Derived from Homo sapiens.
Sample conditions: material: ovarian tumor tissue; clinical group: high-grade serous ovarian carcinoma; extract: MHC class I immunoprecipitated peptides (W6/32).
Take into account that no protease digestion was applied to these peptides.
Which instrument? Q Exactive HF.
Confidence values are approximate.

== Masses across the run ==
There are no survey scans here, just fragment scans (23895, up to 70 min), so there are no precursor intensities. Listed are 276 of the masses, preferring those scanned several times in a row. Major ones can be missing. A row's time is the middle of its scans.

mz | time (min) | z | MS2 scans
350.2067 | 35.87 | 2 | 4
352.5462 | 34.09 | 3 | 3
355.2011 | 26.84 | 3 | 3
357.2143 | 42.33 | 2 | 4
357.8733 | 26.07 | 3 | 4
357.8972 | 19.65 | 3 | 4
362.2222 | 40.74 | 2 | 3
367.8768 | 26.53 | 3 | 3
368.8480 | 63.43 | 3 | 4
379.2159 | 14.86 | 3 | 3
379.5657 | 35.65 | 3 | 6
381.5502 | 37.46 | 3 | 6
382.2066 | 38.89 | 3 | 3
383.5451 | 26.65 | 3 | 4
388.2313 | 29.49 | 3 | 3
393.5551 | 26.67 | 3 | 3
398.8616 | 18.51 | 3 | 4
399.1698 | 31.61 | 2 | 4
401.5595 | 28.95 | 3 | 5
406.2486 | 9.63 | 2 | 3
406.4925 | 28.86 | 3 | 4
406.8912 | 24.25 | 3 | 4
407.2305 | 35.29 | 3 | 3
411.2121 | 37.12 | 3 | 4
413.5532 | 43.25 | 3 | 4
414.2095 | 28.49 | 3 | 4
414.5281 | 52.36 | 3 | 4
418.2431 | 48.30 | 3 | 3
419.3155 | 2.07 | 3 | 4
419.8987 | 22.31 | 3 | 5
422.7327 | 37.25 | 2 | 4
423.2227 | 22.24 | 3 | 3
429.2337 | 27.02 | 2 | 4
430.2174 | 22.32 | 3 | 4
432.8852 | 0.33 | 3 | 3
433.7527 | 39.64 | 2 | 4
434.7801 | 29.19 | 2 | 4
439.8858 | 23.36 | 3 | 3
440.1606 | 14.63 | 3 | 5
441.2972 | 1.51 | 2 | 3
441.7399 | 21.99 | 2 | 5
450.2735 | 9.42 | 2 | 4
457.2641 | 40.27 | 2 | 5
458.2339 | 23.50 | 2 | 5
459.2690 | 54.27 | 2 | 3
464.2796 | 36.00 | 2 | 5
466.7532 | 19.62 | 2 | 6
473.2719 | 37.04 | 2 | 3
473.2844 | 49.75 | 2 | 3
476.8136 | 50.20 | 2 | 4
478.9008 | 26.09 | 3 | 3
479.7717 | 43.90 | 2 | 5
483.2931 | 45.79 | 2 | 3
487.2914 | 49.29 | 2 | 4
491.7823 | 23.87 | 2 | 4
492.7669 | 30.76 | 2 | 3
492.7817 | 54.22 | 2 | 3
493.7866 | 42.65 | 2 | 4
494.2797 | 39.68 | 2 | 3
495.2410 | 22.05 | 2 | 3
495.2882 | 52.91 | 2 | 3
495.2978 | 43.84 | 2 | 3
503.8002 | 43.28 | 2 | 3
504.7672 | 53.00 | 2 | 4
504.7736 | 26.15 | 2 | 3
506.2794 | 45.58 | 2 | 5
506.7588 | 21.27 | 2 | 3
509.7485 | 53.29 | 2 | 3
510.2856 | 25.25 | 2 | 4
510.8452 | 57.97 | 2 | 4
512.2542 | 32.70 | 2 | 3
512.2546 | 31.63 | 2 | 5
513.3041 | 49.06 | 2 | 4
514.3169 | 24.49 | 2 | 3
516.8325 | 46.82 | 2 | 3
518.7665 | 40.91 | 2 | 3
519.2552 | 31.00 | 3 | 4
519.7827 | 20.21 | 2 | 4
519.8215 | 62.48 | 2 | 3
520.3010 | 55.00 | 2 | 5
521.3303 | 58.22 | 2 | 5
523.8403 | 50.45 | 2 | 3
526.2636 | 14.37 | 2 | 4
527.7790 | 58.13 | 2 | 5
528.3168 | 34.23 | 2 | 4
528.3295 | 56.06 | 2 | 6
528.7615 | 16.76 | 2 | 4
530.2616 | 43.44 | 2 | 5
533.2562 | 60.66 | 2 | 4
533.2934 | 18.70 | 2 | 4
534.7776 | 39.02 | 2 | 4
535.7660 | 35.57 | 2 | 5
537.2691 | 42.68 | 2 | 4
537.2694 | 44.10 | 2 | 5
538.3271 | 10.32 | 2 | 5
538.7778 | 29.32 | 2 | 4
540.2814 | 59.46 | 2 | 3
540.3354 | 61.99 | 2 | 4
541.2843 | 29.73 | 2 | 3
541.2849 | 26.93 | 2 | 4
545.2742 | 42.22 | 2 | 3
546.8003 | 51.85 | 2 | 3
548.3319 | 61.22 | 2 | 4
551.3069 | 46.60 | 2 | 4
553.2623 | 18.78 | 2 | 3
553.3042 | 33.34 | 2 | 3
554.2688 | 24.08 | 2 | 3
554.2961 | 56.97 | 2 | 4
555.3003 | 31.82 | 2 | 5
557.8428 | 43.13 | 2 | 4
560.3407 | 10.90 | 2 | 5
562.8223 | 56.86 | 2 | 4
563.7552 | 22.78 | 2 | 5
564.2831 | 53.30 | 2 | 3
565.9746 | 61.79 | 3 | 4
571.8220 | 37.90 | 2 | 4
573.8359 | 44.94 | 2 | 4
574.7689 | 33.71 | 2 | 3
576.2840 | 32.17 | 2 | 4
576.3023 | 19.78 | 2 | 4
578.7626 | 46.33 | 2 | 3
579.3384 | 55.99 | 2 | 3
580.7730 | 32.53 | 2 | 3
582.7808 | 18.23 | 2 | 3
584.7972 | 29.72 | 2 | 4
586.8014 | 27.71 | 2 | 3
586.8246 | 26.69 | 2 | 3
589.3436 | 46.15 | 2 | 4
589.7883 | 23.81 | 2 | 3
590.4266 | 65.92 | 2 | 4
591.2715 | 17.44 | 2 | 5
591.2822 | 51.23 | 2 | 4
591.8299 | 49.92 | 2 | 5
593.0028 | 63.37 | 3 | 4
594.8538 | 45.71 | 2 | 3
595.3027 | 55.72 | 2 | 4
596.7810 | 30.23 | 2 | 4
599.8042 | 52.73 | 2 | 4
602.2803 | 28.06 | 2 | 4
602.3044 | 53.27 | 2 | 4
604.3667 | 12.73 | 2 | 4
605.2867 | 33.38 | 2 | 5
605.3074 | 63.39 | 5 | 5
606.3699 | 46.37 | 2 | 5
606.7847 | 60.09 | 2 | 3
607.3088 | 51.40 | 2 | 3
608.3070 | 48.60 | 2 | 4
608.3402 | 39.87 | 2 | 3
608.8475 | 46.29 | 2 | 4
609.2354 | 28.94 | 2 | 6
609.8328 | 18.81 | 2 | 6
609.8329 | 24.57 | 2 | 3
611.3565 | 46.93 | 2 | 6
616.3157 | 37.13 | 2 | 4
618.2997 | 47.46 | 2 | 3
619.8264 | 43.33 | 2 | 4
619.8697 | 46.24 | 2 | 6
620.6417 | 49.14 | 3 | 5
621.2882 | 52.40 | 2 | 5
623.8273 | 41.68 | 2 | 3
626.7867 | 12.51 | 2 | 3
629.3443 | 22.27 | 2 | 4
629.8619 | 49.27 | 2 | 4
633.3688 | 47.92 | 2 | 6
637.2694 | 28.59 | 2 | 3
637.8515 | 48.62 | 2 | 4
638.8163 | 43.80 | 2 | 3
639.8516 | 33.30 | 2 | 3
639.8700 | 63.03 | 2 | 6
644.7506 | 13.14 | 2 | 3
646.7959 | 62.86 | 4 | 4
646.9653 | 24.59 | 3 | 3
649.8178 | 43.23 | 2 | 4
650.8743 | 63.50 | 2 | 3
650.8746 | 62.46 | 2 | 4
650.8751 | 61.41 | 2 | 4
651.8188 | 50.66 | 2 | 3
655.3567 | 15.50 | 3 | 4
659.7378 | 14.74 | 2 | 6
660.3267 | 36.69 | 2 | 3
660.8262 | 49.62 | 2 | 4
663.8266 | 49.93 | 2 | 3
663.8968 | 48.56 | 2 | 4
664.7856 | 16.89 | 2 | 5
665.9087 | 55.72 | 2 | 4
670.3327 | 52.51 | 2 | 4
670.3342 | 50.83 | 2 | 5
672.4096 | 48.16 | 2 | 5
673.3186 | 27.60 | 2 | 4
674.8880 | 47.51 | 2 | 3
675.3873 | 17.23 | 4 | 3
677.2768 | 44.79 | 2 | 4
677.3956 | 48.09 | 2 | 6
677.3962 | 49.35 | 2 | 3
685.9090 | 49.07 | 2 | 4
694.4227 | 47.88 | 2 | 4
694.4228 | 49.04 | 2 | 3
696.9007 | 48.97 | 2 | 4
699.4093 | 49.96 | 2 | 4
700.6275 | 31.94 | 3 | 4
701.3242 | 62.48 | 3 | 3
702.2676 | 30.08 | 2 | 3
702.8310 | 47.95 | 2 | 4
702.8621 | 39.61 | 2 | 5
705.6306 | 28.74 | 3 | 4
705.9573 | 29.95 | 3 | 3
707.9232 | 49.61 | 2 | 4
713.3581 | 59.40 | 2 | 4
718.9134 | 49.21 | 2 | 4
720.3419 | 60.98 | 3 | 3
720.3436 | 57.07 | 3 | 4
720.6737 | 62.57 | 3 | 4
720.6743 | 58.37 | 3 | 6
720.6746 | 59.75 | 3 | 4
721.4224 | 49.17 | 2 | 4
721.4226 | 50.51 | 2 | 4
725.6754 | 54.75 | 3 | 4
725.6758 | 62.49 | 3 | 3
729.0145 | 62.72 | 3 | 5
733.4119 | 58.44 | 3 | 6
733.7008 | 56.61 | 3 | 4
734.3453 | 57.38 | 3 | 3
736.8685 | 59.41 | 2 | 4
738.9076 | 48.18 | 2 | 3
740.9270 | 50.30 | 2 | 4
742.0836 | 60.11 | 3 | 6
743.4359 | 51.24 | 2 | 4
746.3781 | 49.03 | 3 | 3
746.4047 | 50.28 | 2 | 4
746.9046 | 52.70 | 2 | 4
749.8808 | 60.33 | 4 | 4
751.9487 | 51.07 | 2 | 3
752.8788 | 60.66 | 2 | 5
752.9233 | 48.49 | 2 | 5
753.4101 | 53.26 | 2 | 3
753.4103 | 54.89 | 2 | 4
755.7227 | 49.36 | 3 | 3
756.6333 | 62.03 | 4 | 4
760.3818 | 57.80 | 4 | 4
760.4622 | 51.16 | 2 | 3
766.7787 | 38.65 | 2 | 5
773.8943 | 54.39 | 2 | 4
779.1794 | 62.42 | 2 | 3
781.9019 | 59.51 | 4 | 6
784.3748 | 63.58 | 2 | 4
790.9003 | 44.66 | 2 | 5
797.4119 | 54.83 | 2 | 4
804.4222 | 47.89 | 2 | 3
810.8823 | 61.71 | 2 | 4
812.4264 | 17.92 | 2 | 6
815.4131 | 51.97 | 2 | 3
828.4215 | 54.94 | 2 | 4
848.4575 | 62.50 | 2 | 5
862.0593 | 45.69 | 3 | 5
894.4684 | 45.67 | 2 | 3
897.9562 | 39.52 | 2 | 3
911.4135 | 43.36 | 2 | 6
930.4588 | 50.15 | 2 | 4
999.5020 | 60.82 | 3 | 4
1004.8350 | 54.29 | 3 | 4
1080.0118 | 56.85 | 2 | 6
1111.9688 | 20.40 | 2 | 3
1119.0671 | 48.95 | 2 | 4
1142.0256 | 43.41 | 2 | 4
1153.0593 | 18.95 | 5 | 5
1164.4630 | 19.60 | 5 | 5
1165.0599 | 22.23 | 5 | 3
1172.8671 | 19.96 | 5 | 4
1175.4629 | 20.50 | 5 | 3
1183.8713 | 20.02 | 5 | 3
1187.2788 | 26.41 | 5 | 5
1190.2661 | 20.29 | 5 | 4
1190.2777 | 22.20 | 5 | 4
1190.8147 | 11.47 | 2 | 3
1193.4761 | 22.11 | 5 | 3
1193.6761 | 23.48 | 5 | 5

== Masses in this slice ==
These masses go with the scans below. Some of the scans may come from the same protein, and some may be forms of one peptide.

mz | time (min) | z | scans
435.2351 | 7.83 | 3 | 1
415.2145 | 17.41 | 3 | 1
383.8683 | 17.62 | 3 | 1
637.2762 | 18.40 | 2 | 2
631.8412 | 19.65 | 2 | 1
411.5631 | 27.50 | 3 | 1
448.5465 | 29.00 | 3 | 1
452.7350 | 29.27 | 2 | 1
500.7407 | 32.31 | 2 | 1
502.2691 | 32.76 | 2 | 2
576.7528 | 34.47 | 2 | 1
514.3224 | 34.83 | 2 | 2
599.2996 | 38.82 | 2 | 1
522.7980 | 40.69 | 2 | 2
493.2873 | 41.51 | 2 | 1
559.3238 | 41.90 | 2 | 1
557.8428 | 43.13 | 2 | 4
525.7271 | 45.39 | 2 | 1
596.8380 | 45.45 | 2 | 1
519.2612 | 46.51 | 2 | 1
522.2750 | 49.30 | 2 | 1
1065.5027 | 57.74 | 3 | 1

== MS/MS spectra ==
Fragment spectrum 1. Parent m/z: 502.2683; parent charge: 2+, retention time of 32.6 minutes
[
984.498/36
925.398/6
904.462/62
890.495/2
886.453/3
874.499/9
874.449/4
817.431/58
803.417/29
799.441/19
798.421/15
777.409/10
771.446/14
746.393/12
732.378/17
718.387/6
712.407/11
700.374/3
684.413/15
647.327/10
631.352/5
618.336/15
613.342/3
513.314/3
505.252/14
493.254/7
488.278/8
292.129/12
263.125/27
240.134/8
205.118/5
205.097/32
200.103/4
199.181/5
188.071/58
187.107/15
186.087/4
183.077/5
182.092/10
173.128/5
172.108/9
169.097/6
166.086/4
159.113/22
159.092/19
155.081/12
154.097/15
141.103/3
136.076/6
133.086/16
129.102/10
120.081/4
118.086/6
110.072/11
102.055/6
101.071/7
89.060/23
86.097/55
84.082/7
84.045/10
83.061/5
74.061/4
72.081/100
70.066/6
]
Proposed peptide: VSAVRAGASW, confident, 99%
Protein: Mesoderm posterior protein 1 (MESP1, Q9BRJ9)
Interpreted peaks: 72.081: immonium V | 159.092: immonium W | 159.113: a2 | 169.097: b2-H2O | 187.107: b2 | 200.103: internal AGA | 205.097: y1 | 240.134: b3-H2O | 292.129: y2 | 513.314: b5 | 647.327: y6 | 684.413: a8 | 712.407: b8 | 746.393: y7 | 771.446: a9 | 799.441: b9 | 817.431: y8 | 886.453: y9-H2O | 904.462: y9

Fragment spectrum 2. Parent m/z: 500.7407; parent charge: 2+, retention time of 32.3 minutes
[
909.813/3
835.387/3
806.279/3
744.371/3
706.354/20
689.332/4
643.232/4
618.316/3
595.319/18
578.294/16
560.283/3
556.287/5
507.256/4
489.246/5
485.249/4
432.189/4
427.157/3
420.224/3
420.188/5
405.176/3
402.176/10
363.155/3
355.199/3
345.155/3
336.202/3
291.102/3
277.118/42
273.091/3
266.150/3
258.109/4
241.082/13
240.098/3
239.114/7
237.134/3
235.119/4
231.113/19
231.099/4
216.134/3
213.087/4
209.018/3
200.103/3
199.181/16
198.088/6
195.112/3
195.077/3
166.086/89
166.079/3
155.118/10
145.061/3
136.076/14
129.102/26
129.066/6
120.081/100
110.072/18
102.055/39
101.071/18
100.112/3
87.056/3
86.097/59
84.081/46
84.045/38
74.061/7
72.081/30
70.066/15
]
Proposed peptide: KSFGSAQEF, confident, 99%
Protein: Coatomer subunit beta' (COPB2, P35606)
Interpreted peaks: 84.045: immonium E-H2O | 84.081: immonium K-NH3 | 101.071: immonium Q | 102.055: immonium E | 120.081: immonium F | 166.086: y1 | 216.134: b2 | 277.118: y2-H2O | 405.176: y3-H2O | 420.224: b4 | 489.246: b5-H2O | 507.256: b5 | 560.283: b6-H2O | 578.294: b6 | 689.332: b7-NH3 | 706.354: b7 | 835.387: b8

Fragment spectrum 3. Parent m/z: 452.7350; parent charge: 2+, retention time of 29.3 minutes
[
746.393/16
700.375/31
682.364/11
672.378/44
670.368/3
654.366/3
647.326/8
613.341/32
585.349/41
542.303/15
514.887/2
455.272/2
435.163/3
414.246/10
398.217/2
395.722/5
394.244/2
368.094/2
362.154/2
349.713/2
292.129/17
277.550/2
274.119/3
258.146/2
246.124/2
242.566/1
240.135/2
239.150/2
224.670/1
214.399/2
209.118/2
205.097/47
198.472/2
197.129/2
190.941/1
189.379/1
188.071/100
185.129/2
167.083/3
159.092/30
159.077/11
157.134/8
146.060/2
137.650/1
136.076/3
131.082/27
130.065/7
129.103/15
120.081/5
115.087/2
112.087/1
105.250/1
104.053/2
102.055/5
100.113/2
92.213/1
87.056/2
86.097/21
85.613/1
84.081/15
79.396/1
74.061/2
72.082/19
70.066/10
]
Compared with scan 1, this peptide measures about 99.07 Da lighter. Recurring here: scan 1's y1, y2, y6 and y7. Shifted by that mass: scan 1's b5 to 414.246 (b4 here), b8 to 613.341 (b7 here), b9 to 700.375 (b8 here).
Proposed peptide: SAVRAGASW, confident, 99%
Protein: Mesoderm posterior protein 1 (MESP1, Q9BRJ9)
Interpreted peaks: 72.082: immonium V | 112.087: immonium R-NH3 | 131.082: a2 | 159.077: b2 | 159.092: immonium W | 205.097: y1 | 240.135: b3-H2O | 258.146: b3 | 274.119: y2-H2O | 292.129: y2 | 414.246: b4 | 542.303: b6 | 585.349: a7 | 613.341: b7 | 647.326: y6 | 672.378: a8 | 682.364: b8-H2O | 700.375: b8 | 746.393: y7

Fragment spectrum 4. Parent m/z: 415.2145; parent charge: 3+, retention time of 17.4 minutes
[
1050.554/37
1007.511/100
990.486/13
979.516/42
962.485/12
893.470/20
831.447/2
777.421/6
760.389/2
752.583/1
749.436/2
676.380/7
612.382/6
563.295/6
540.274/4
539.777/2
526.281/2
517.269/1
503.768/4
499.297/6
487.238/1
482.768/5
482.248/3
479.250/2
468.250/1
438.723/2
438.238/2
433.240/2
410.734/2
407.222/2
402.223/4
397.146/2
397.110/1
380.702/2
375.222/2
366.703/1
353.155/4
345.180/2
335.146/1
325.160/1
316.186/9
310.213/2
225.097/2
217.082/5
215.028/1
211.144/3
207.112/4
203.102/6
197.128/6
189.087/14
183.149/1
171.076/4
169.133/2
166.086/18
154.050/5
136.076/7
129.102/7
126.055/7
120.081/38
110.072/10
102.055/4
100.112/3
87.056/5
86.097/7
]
Proposed peptide: TEHRRVNNAF, probable, 90%
Protein: Epithelial-stromal interaction protein 1 (EPSTI1, Q96J88)
Interpreted peaks: 87.056: immonium N | 102.055: immonium E | 110.072: immonium H | 120.081: immonium F | 166.086: y1 | 203.102: a2 | 438.238: b7-H2O^2 | 438.723: b7-NH3^2 | 539.777: b9^2 | 893.470: b7 | 979.516: a8 | 990.486: b8-NH3 | 1007.511: b8

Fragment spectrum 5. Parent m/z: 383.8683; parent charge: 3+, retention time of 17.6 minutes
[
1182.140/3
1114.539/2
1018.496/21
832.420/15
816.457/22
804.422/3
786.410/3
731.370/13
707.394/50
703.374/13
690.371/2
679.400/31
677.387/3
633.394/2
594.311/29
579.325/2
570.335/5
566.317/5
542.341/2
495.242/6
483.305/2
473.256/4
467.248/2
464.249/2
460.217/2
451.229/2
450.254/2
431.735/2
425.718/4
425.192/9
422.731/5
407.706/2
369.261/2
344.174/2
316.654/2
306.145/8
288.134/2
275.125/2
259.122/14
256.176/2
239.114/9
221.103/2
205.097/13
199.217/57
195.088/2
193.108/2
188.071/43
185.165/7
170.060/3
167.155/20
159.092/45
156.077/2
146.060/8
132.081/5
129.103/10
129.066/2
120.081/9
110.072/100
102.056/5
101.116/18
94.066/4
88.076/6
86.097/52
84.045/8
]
Proposed peptide: LVRNSHHTW, confident, 99%
Protein: Transmembrane prolyl 4-hydroxylase (P4HTM, Q9NXG6)
Interpreted peaks: 86.097: immonium L/I | 110.072: immonium H | 159.092: immonium W | 185.165: a2 | 205.097: y1 | 221.103: internal HT-H2O | 239.114: internal HT | 256.176: internal VR | 275.125: internal HH | 288.134: y2-H2O | 306.145: y2 | 369.261: b3 | 422.731: b7^2 | 425.192: y3-H2O | 460.217: y7-H2O^2 | 464.249: b8-H2O^2 | 473.256: b8^2 | 483.305: b4 | 495.242: internal RNSH | 542.341: a5 | 570.335: b5 | 679.400: a6 | 690.371: b6-NH3 | 707.394: b6 | 1018.496: y8-H2O

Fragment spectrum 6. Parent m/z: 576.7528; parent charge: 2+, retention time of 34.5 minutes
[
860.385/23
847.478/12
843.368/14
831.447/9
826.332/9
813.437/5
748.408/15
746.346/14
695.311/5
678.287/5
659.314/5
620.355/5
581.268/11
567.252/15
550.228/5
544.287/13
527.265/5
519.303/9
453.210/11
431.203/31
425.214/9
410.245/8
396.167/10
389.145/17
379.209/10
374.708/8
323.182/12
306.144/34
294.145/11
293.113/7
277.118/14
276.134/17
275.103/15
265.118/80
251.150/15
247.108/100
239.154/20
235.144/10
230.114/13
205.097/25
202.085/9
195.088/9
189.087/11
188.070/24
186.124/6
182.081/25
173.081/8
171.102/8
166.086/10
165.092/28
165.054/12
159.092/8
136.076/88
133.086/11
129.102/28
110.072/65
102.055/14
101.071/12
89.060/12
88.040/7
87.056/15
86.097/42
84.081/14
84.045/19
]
Proposed peptide: EYNSDLHQF, confident, 99%
Protein: Mitotic checkpoint serine/threonine-protein kinase BUB1 (BUB1, O43683)
Interpreted peaks: 84.045: immonium E-H2O | 86.097: immonium L/I | 87.056: immonium N | 88.040: immonium D | 101.071: immonium Q | 102.055: a1 | 110.072: immonium H | 136.076: immonium Y | 166.086: y1 | 251.150: internal LH | 265.118: a2 | 275.103: b2-H2O | 276.134: y2-H2O | 277.118: y2-NH3 | 293.113: b2 | 294.145: y2 | 379.209: internal LHQ | 389.145: b3-H2O | 431.203: y3 | 453.210: internal SDLH | 527.265: y4-NH3 | 544.287: y4 | 659.314: y5 | 746.346: y6 | 843.368: y7-NH3 | 860.385: y7
Looks chimeric with: HGKPVTQVTW, 2+, precursor 576.81. Ions: 195.088: b2 | 205.097: y1 | 306.144: y2 | 323.182: b3 | 519.303: b5 | 620.355: b6 | 748.408: b7 | 847.478: b8

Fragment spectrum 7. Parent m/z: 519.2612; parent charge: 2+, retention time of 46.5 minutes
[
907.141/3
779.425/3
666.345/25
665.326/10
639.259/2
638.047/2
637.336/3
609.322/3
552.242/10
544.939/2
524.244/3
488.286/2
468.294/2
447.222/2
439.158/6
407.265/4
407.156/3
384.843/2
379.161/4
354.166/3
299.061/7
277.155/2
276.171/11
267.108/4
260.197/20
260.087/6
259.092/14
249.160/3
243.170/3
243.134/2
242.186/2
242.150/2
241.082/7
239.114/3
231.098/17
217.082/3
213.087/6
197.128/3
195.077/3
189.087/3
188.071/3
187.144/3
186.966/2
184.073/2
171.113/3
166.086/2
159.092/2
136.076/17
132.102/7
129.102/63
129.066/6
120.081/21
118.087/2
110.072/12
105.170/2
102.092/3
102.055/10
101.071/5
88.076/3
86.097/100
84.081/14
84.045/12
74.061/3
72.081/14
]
Proposed peptide: EEIGSDFKI, confident, 99%
Protein: Coxsackievirus and adenovirus receptor (CXADR, P78310)
Interpreted peaks: 84.045: immonium E-H2O | 84.081: immonium K-NH3 | 86.097: immonium L/I | 102.055: a1 | 120.081: immonium F | 132.102: y1 | 171.113: internal IG | 231.098: a2 | 241.082: b2-H2O | 242.186: y2-H2O | 243.134: internal EI | 243.170: y2-NH3 | 259.092: b2 | 260.087: internal GSD | 260.197: y2 | 276.171: internal FK | 354.166: b3-H2O | 407.156: internal GSDF | 407.265: y3 | 609.322: y5 | 666.345: y6 | 779.425: y7

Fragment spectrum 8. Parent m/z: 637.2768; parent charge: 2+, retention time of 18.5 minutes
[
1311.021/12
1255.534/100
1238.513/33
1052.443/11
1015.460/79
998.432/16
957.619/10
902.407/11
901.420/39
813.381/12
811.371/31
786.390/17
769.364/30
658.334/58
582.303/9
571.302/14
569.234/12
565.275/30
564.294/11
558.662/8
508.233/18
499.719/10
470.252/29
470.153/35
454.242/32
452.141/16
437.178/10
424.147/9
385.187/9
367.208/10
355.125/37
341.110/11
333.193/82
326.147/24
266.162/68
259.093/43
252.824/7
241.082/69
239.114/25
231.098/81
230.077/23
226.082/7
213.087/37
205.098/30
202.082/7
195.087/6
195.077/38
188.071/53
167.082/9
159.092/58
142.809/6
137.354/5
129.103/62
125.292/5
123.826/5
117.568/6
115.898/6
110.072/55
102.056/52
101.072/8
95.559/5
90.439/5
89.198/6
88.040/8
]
Proposed peptide: EENDQSTHKW, confident, 99%
Protein: YEATS domain-containing protein 2 (YEATS2, Q9ULM3)
Interpreted peaks: 88.040: immonium D | 101.072: immonium Q | 102.056: a1 | 110.072: immonium H | 159.092: immonium W | 202.082: internal ND-CO | 205.098: y1 | 230.077: internal ND | 231.098: a2 | 239.114: internal TH | 241.082: b2-H2O | 259.093: b2 | 266.162: internal HK | 326.147: internal STH | 333.193: y2 | 355.125: b3-H2O | 367.208: internal THK | 385.187: y6-NH3^2 | 454.242: internal STHK | 470.153: b4-H2O | 470.252: y3 | 499.719: y8-NH3^2 | 508.233: y8^2 | 571.302: y4 | 658.334: y5 | 769.364: y6-NH3 | 786.390: y6 | 901.420: y7 | 998.432: y8-NH3 | 1015.460: y8

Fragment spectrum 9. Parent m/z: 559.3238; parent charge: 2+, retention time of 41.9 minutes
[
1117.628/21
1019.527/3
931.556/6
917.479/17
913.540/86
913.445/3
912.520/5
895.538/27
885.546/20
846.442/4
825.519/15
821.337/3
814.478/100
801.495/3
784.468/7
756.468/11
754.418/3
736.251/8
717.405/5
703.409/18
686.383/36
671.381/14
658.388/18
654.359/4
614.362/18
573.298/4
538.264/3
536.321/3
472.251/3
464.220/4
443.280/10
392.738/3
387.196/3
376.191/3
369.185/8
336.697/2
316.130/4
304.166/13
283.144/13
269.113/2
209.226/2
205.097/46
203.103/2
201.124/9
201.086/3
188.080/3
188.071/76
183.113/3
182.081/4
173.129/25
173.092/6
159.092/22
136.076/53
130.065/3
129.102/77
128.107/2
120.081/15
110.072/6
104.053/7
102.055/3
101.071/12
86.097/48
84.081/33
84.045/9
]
Proposed peptide: SLDRTIKVW, confident, 99%
Protein: Coatomer subunit beta' (COPB2, P35606)
Interpreted peaks: 84.081: immonium K-NH3 | 86.097: immonium L/I | 159.092: immonium W | 173.129: a2 | 183.113: b2-H2O | 201.124: b2 | 205.097: y1 | 304.166: y2 | 472.251: b4 | 573.298: b5 | 658.388: a6 | 686.383: b6 | 814.478: b7 | 885.546: a8 | 895.538: b8-H2O | 913.540: b8

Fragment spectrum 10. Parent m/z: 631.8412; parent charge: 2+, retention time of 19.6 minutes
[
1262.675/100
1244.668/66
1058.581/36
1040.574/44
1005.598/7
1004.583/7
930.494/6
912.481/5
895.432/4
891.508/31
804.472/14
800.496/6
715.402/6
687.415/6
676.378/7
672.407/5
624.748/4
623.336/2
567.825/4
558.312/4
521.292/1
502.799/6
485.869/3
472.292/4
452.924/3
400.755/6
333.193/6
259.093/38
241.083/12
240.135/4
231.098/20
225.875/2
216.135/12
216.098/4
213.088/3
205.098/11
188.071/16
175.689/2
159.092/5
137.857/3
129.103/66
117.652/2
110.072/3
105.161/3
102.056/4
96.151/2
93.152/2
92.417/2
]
Proposed peptide: EELSKKSQKW, confident, 99%
Protein: Protein phosphatase inhibitor 2 family member B (PPP1R2B, Q6NXS1) (or a close relative)
Interpreted peaks: 102.056: a1 | 159.092: immonium W | 205.098: y1 | 216.098: internal SQ | 216.135: internal SK | 231.098: a2 | 241.083: b2-H2O | 259.093: b2 | 333.193: y2 | 472.292: internal KKSQ | 502.799: y8^2 | 521.292: b9-NH3^2 | 558.312: y9-H2O^2 | 623.336: precursor-NH3^2 | 676.378: y5 | 715.402: b6 | 804.472: y6 | 891.508: y7 | 912.481: b8-H2O | 930.494: b8 | 1004.583: y8 | 1040.574: b9-H2O | 1058.581: b9 | 1262.675: precursor

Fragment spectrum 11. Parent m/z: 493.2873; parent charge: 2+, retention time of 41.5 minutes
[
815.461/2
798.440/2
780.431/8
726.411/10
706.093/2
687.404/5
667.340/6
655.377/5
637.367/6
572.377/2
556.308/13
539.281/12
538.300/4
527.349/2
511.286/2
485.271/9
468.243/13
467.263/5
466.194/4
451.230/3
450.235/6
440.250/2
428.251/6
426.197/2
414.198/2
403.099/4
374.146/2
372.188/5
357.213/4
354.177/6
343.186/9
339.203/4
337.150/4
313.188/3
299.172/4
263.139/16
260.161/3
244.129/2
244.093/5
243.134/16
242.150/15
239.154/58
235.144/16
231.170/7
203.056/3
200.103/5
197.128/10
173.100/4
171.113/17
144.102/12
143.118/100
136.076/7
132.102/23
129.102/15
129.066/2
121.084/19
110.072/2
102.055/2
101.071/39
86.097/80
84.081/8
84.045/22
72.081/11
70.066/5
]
Proposed peptide: GLQDKLAQI, confident, 99%
Protein: Hepatocyte growth factor-regulated tyrosine kinase substrate (HGS, O14964)
Interpreted peaks: 84.045: immonium Q-NH3 | 84.081: immonium K-NH3 | 86.097: immonium L/I | 101.071: immonium Q | 132.102: y1 | 143.118: a2 | 171.113: b2 | 200.103: internal AQ | 242.150: y2-H2O | 243.134: y2-NH3 | 244.093: internal QD | 244.129: internal DK | 260.161: y2 | 263.139: b5-NH3^2 | 299.172: b3 | 313.188: y3-H2O | 357.213: internal DKL | 372.188: internal QDK | 414.198: b4 | 428.251: internal DKLA | 485.271: internal LQDK | 572.377: y5 | 637.367: b6-H2O | 655.377: b6 | 687.404: y6 | 726.411: b7 | 798.440: y7-NH3 | 815.461: y7

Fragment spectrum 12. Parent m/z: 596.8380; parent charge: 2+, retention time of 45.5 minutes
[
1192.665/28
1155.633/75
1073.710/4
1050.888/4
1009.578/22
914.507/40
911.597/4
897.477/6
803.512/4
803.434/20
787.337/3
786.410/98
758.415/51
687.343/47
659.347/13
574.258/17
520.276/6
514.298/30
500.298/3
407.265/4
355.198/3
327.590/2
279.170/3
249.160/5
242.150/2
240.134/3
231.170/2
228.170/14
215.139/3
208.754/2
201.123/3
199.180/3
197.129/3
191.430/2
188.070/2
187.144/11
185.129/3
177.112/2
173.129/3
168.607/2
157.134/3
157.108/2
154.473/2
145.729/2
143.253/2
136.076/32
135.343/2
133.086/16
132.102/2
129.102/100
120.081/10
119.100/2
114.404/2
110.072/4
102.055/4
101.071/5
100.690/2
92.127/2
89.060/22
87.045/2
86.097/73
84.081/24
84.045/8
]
Proposed peptide: RESNSIVKIF, probable, 90%
Protein: Coatomer subunit beta' (COPB2, P35606)
Interpreted peaks: 84.045: immonium E-H2O | 84.081: immonium K-NH3 | 86.097: immonium L/I | 102.055: immonium E | 120.081: immonium F | 279.170: y2 | 407.265: y3 | 514.298: b9^2 | 574.258: b5 | 659.347: a6 | 687.343: b6 | 758.415: a7 | 786.410: b7 | 897.477: b8-NH3 | 914.507: b8 | 1009.578: b9-H2O | 1192.665: precursor

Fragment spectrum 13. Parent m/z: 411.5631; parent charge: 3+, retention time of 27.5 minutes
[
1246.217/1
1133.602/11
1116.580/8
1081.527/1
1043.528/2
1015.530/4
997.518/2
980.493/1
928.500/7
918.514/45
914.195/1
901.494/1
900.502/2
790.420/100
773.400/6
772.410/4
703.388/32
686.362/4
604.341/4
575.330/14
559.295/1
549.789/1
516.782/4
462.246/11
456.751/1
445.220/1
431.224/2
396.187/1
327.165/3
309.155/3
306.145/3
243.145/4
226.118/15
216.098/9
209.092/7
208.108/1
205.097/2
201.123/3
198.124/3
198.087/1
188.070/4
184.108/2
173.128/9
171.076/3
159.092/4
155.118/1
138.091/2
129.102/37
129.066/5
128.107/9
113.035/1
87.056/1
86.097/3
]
Proposed peptide: VTNKSQIRTW, confident, 99%
Protein: Replication protein A 70 kDa DNA-binding subunit (RPA1, P27694)
Interpreted peaks: 86.097: immonium L/I | 87.056: immonium N | 159.092: immonium W | 173.128: a2 | 198.087: internal TN-H2O | 201.123: b2 | 205.097: y1 | 216.098: internal TN | 243.145: internal NK | 306.145: y2 | 431.224: internal TNKS | 445.220: y3-NH3 | 462.246: y3 | 516.782: y8^2 | 575.330: y4 | 686.362: y5-NH3 | 703.388: y5 | 772.410: y6-H2O | 773.400: y6-NH3 | 790.420: y6 | 900.502: y7-H2O | 901.494: y7-NH3 | 918.514: y7 | 1015.530: y8-NH3 | 1116.580: y9-NH3 | 1133.602: y9

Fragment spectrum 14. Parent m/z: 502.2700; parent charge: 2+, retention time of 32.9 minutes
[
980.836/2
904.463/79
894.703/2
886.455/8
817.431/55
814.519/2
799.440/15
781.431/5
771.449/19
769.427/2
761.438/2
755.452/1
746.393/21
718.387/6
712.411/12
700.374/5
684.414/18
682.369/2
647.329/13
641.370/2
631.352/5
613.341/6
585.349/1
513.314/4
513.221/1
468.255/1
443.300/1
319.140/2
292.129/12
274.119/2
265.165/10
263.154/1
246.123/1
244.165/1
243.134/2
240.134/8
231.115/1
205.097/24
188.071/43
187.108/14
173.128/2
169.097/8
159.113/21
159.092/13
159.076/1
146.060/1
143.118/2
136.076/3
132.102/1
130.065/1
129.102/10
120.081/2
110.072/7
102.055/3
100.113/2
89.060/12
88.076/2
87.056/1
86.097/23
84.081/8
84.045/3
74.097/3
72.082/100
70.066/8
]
Same precursor as scan 1 and at about the same time. Recurring here: scan 1's b8, b9, y1, y2, y6, y7, y8 and y9.
Proposed peptide: VSAVRAGASW, confident, 99%
Protein: Mesoderm posterior protein 1 (MESP1, Q9BRJ9)
Interpreted peaks: 72.082: immonium V | 159.076: internal SA | 159.092: immonium W | 159.113: a2 | 169.097: b2-H2O | 187.108: b2 | 205.097: y1 | 240.134: b3-H2O | 274.119: y2-H2O | 292.129: y2 | 513.314: b5 | 641.370: b7 | 647.329: y6 | 684.414: a8 | 712.411: b8 | 746.393: y7 | 771.449: a9 | 781.431: b9-H2O | 799.440: b9 | 817.431: y8 | 886.455: y9-H2O | 904.463: y9

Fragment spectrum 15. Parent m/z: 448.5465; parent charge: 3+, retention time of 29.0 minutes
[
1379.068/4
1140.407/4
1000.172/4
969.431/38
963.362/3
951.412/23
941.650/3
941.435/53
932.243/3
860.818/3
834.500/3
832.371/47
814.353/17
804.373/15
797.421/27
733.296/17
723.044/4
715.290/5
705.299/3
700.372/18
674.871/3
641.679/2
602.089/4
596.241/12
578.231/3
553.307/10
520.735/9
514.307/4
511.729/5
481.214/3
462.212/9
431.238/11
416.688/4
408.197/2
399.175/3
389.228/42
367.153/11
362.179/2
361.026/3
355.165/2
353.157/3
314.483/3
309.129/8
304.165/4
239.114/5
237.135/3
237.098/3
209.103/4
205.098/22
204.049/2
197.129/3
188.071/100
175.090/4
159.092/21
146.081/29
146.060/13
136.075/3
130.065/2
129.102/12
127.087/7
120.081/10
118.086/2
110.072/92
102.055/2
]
Proposed peptide: HTNQDHVHAVW, confident, 99%
Protein: Transcription termination factor 2 (TTF2, Q9UNY4)
Interpreted peaks: 110.072: immonium H | 159.092: immonium W | 205.098: y1 | 209.103: internal HA | 237.135: internal HV | 239.114: b2 | 304.165: y2 | 353.157: b3 | 367.153: b6^2 | 416.688: b7^2 | 481.214: b4 | 511.729: b9-H2O^2 | 520.735: b9^2 | 578.231: b5-H2O | 596.241: b5 | 715.290: b6-H2O | 733.296: b6 | 804.373: a7 | 814.353: b7-H2O | 832.371: b7 | 941.435: a8 | 951.412: b8-H2O | 969.431: b8

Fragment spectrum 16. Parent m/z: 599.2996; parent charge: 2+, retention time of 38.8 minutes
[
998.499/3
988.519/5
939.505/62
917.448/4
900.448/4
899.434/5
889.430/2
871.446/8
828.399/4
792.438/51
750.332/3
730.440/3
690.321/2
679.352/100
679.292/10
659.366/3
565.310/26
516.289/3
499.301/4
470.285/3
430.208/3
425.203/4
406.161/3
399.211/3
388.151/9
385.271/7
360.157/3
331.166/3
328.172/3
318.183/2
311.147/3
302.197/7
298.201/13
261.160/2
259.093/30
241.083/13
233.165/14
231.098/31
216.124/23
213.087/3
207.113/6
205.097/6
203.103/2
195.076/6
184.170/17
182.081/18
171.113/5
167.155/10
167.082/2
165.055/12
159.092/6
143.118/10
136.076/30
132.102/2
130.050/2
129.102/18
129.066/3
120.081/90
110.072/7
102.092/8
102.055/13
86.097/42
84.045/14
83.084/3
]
Proposed peptide: EEFLNGRAVY, confident, 99%
Protein: E3 ubiquitin-protein ligase MGRN1 (MGRN1, O60291)
Interpreted peaks: 84.045: immonium E-H2O | 86.097: immonium L/I | 102.055: a1 | 120.081: immonium F | 136.076: immonium Y | 143.118: internal AV-CO | 171.113: internal AV | 182.081: y1 | 231.098: a2 | 233.165: internal FL-CO | 241.083: b2-H2O | 259.093: b2 | 261.160: internal FL | 328.172: internal NGR | 388.151: b3-H2O | 399.211: internal NGRA | 406.161: b3 | 565.310: y5 | 679.352: y6 | 792.438: y7 | 828.399: b7-H2O | 899.434: b8-H2O | 917.448: b8 | 939.505: y8 | 998.499: b9-H2O

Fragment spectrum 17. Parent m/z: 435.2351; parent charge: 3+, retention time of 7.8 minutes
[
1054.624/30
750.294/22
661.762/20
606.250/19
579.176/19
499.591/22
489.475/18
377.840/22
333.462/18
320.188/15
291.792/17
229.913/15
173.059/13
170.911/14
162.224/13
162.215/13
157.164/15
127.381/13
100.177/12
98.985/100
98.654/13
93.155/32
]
Proposed peptide: unassigned

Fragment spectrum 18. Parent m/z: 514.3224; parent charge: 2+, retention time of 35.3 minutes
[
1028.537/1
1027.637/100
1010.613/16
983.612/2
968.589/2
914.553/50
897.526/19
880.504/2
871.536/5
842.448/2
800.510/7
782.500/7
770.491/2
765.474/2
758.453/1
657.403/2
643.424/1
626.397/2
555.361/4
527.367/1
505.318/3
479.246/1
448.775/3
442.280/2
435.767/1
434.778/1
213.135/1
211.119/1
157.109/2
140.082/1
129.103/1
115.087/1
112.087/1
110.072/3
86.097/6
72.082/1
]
Proposed peptide: RTLAIARNL, probable, 90%
Protein: Perilipin-2 (PLIN2, Q99541)
Interpreted peaks: 86.097: immonium L/I | 112.087: immonium R-NH3 | 442.280: b4 | 448.775: b8^2 | 505.318: precursor-H2O^2 | 527.367: a5 | 555.361: b5 | 626.397: b6 | 657.403: y6 | 765.474: b7-NH3 | 770.491: y7 | 782.500: b7 | 871.536: y8 | 1027.637: precursor

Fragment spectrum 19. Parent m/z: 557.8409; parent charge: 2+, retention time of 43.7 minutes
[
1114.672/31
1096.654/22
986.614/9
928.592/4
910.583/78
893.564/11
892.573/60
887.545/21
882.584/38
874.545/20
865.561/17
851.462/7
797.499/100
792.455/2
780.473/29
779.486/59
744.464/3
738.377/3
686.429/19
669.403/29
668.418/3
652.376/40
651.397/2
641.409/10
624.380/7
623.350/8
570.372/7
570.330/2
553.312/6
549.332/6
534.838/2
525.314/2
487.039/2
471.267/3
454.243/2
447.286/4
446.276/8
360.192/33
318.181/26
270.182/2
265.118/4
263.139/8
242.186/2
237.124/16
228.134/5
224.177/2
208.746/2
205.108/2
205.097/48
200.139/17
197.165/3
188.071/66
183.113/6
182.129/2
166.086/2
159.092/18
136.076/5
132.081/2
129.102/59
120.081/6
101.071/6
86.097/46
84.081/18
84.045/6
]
Proposed peptide: QVSRVVKLW, confident, 99%
Protein: Coatomer subunit beta' (COPB2, P35606)
Interpreted peaks: 84.045: immonium Q-NH3 | 84.081: immonium K-NH3 | 86.097: immonium L/I | 101.071: a1 | 159.092: immonium W | 200.139: a2 | 205.097: y1 | 228.134: b2 | 242.186: internal KL | 318.181: y2 | 446.276: y3 | 447.286: b8-NH3^2 | 454.243: b4-NH3 | 471.267: b4 | 549.332: precursor-NH3^2 | 553.312: b5-NH3 | 570.330: b5 | 641.409: a6 | 651.397: b6-H2O | 652.376: b6-NH3 | 669.403: b6 | 779.486: b7-H2O | 780.473: b7-NH3 | 797.499: b7 | 882.584: a8 | 887.545: y7 | 892.573: b8-H2O | 893.564: b8-NH3 | 910.583: b8 | 986.614: y8 | 1114.672: precursor

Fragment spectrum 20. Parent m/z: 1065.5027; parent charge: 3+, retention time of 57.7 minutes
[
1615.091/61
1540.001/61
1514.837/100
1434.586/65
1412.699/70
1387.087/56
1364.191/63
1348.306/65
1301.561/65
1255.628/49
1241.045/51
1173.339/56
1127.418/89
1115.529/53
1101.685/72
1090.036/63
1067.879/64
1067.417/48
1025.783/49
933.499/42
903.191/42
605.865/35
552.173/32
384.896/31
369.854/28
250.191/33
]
Proposed peptide: no reliable match

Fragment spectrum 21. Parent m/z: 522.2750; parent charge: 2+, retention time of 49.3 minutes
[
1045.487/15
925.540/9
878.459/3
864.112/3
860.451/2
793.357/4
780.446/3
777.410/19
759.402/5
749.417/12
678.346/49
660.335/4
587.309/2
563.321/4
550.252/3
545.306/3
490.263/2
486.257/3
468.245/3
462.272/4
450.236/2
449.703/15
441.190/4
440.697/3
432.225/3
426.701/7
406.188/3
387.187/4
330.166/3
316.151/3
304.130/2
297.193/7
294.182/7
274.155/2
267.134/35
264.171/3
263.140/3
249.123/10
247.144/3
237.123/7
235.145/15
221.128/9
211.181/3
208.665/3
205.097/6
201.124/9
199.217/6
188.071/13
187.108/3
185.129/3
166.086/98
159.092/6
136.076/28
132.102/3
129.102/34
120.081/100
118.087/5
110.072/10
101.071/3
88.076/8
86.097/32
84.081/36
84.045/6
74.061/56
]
Proposed peptide: KYGTLDVTF, confident, 99%
Protein: Synaptotagmin-14 (SYT14, Q8NB59)
Interpreted peaks: 74.061: immonium T | 84.081: immonium K-NH3 | 86.097: immonium L/I | 120.081: immonium F | 136.076: immonium Y | 166.086: y1 | 201.124: internal VT | 249.123: y2-H2O | 264.171: a2 | 267.134: y2 | 274.155: b2-H2O | 316.151: internal DVT | 330.166: internal TLD | 387.187: internal GTLD | 432.225: b4-H2O | 450.236: b4 | 545.306: b5-H2O | 563.321: b5 | 660.335: b6-H2O | 678.346: b6 | 749.417: a7 | 759.402: b7-H2O | 777.410: b7 | 860.451: b8-H2O | 878.459: b8

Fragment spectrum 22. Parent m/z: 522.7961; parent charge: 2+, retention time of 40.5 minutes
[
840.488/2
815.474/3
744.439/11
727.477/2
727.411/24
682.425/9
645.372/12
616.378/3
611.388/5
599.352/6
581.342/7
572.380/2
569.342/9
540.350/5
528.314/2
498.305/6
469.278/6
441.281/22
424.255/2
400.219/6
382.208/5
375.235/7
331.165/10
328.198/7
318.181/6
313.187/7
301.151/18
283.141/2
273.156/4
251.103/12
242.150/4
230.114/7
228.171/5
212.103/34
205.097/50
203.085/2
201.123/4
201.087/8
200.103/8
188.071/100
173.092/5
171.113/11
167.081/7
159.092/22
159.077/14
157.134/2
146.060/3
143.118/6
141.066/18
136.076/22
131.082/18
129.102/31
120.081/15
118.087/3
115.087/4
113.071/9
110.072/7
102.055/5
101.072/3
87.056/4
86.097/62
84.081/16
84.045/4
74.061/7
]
Proposed peptide: GTAAVKAQIW, confident, 99%
Protein: Ras-related protein Rab-25 (RAB25, P57735)
Interpreted peaks: 74.061: immonium T | 84.045: immonium Q-NH3 | 84.081: immonium K-NH3 | 86.097: immonium L/I | 101.072: immonium Q | 131.082: a2 | 141.066: b2-H2O | 143.118: internal AV-CO | 159.077: b2 | 159.092: immonium W | 171.113: internal AV | 173.092: internal TA | 200.103: internal AQ | 205.097: y1 | 212.103: b3-H2O | 228.171: internal VK | 230.114: b3 | 242.150: internal QI | 273.156: a4 | 283.141: b4-H2O | 301.151: b4 | 313.187: internal AQI | 318.181: y2 | 328.198: internal KAQ | 382.208: b5-H2O | 400.219: b5 | 441.281: internal KAQI | 528.314: b6 | 581.342: b7-H2O | 599.352: b7 | 645.372: y5 | 727.411: b8 | 744.439: y6 | 815.474: y7 | 840.488: b9

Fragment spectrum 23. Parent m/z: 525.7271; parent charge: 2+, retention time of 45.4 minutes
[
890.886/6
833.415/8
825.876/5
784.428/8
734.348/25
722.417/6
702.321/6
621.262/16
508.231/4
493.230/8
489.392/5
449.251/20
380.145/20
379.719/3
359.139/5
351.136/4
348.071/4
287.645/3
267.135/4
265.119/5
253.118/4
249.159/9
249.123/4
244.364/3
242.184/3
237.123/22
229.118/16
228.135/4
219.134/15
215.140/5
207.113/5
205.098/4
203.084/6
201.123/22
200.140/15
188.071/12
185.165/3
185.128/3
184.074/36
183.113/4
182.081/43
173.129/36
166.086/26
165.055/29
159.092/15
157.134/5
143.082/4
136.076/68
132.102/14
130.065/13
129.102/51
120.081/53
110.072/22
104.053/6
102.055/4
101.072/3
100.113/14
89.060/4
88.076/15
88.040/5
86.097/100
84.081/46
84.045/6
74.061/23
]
Proposed peptide: TYDLMSSAY, confident, 99%
Protein: Perilipin-2 (PLIN2, Q99541)
Interpreted peaks: 74.061: a1 | 86.097: immonium L/I | 88.040: immonium D | 104.053: immonium M | 136.076: immonium Y | 182.081: y1 | 237.123: a2 | 253.118: y2 | 265.119: b2 | 380.145: b3 | 493.230: b4

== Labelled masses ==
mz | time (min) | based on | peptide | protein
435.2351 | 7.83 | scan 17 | not assigned | -
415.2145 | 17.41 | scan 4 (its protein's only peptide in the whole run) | TEHRRVNNAF | EPSTI1 (rests on one peptide)
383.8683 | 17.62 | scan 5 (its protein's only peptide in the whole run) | LVRNSHHTW | P4HTM (rests on one peptide)
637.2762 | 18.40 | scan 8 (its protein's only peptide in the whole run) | EENDQSTHKW | YEATS2 (rests on one peptide)
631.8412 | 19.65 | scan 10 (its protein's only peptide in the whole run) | EELSKKSQKW | PPP1R2B (or a close relative) (rests on one peptide)
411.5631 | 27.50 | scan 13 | VTNKSQIRTW | RPA1
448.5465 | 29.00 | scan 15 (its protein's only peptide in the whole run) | HTNQDHVHAVW | TTF2 (rests on one peptide)
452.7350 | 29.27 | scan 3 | SAVRAGASW | MESP1
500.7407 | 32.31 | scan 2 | KSFGSAQEF | COPB2
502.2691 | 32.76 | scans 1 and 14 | VSAVRAGASW | MESP1
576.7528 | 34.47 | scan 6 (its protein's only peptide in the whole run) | EYNSDLHQF | BUB1 (rests on one peptide)
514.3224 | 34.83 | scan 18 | RTLAIARNL | PLIN2
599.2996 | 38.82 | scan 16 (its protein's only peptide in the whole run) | EEFLNGRAVY | MGRN1 (rests on one peptide)
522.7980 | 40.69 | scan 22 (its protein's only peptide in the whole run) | GTAAVKAQIW | RAB25 (rests on one peptide)
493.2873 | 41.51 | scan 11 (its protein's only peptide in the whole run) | GLQDKLAQI | HGS (rests on one peptide)
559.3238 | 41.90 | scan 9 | SLDRTIKVW | COPB2
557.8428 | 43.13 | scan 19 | QVSRVVKLW | COPB2
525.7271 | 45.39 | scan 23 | TYDLMSSAY | PLIN2
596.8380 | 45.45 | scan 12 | RESNSIVKIF | COPB2
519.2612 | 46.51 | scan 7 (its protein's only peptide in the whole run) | EEIGSDFKI | CXADR (rests on one peptide)
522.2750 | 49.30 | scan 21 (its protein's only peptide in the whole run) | KYGTLDVTF | SYT14 (rests on one peptide)
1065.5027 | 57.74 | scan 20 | not assigned | -

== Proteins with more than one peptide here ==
- Scans 1, 3 and 14: 2 peptides of Mesoderm posterior protein 1 (MESP1, Q9BRJ9). These scans cover residues 192-201 of its 268 residues.
- Scans 2, 9, 12 and 19: 4 peptides of Coatomer subunit beta' (COPB2, P35606). These scans cover residues 162-170, 386-394, 406-415 and 765-773 of its 906 residues.
- Scans 18 and 23: 2 peptides of Perilipin-2 (PLIN2, Q99541). These scans cover residues 25-33 and 309-317 of its 437 residues.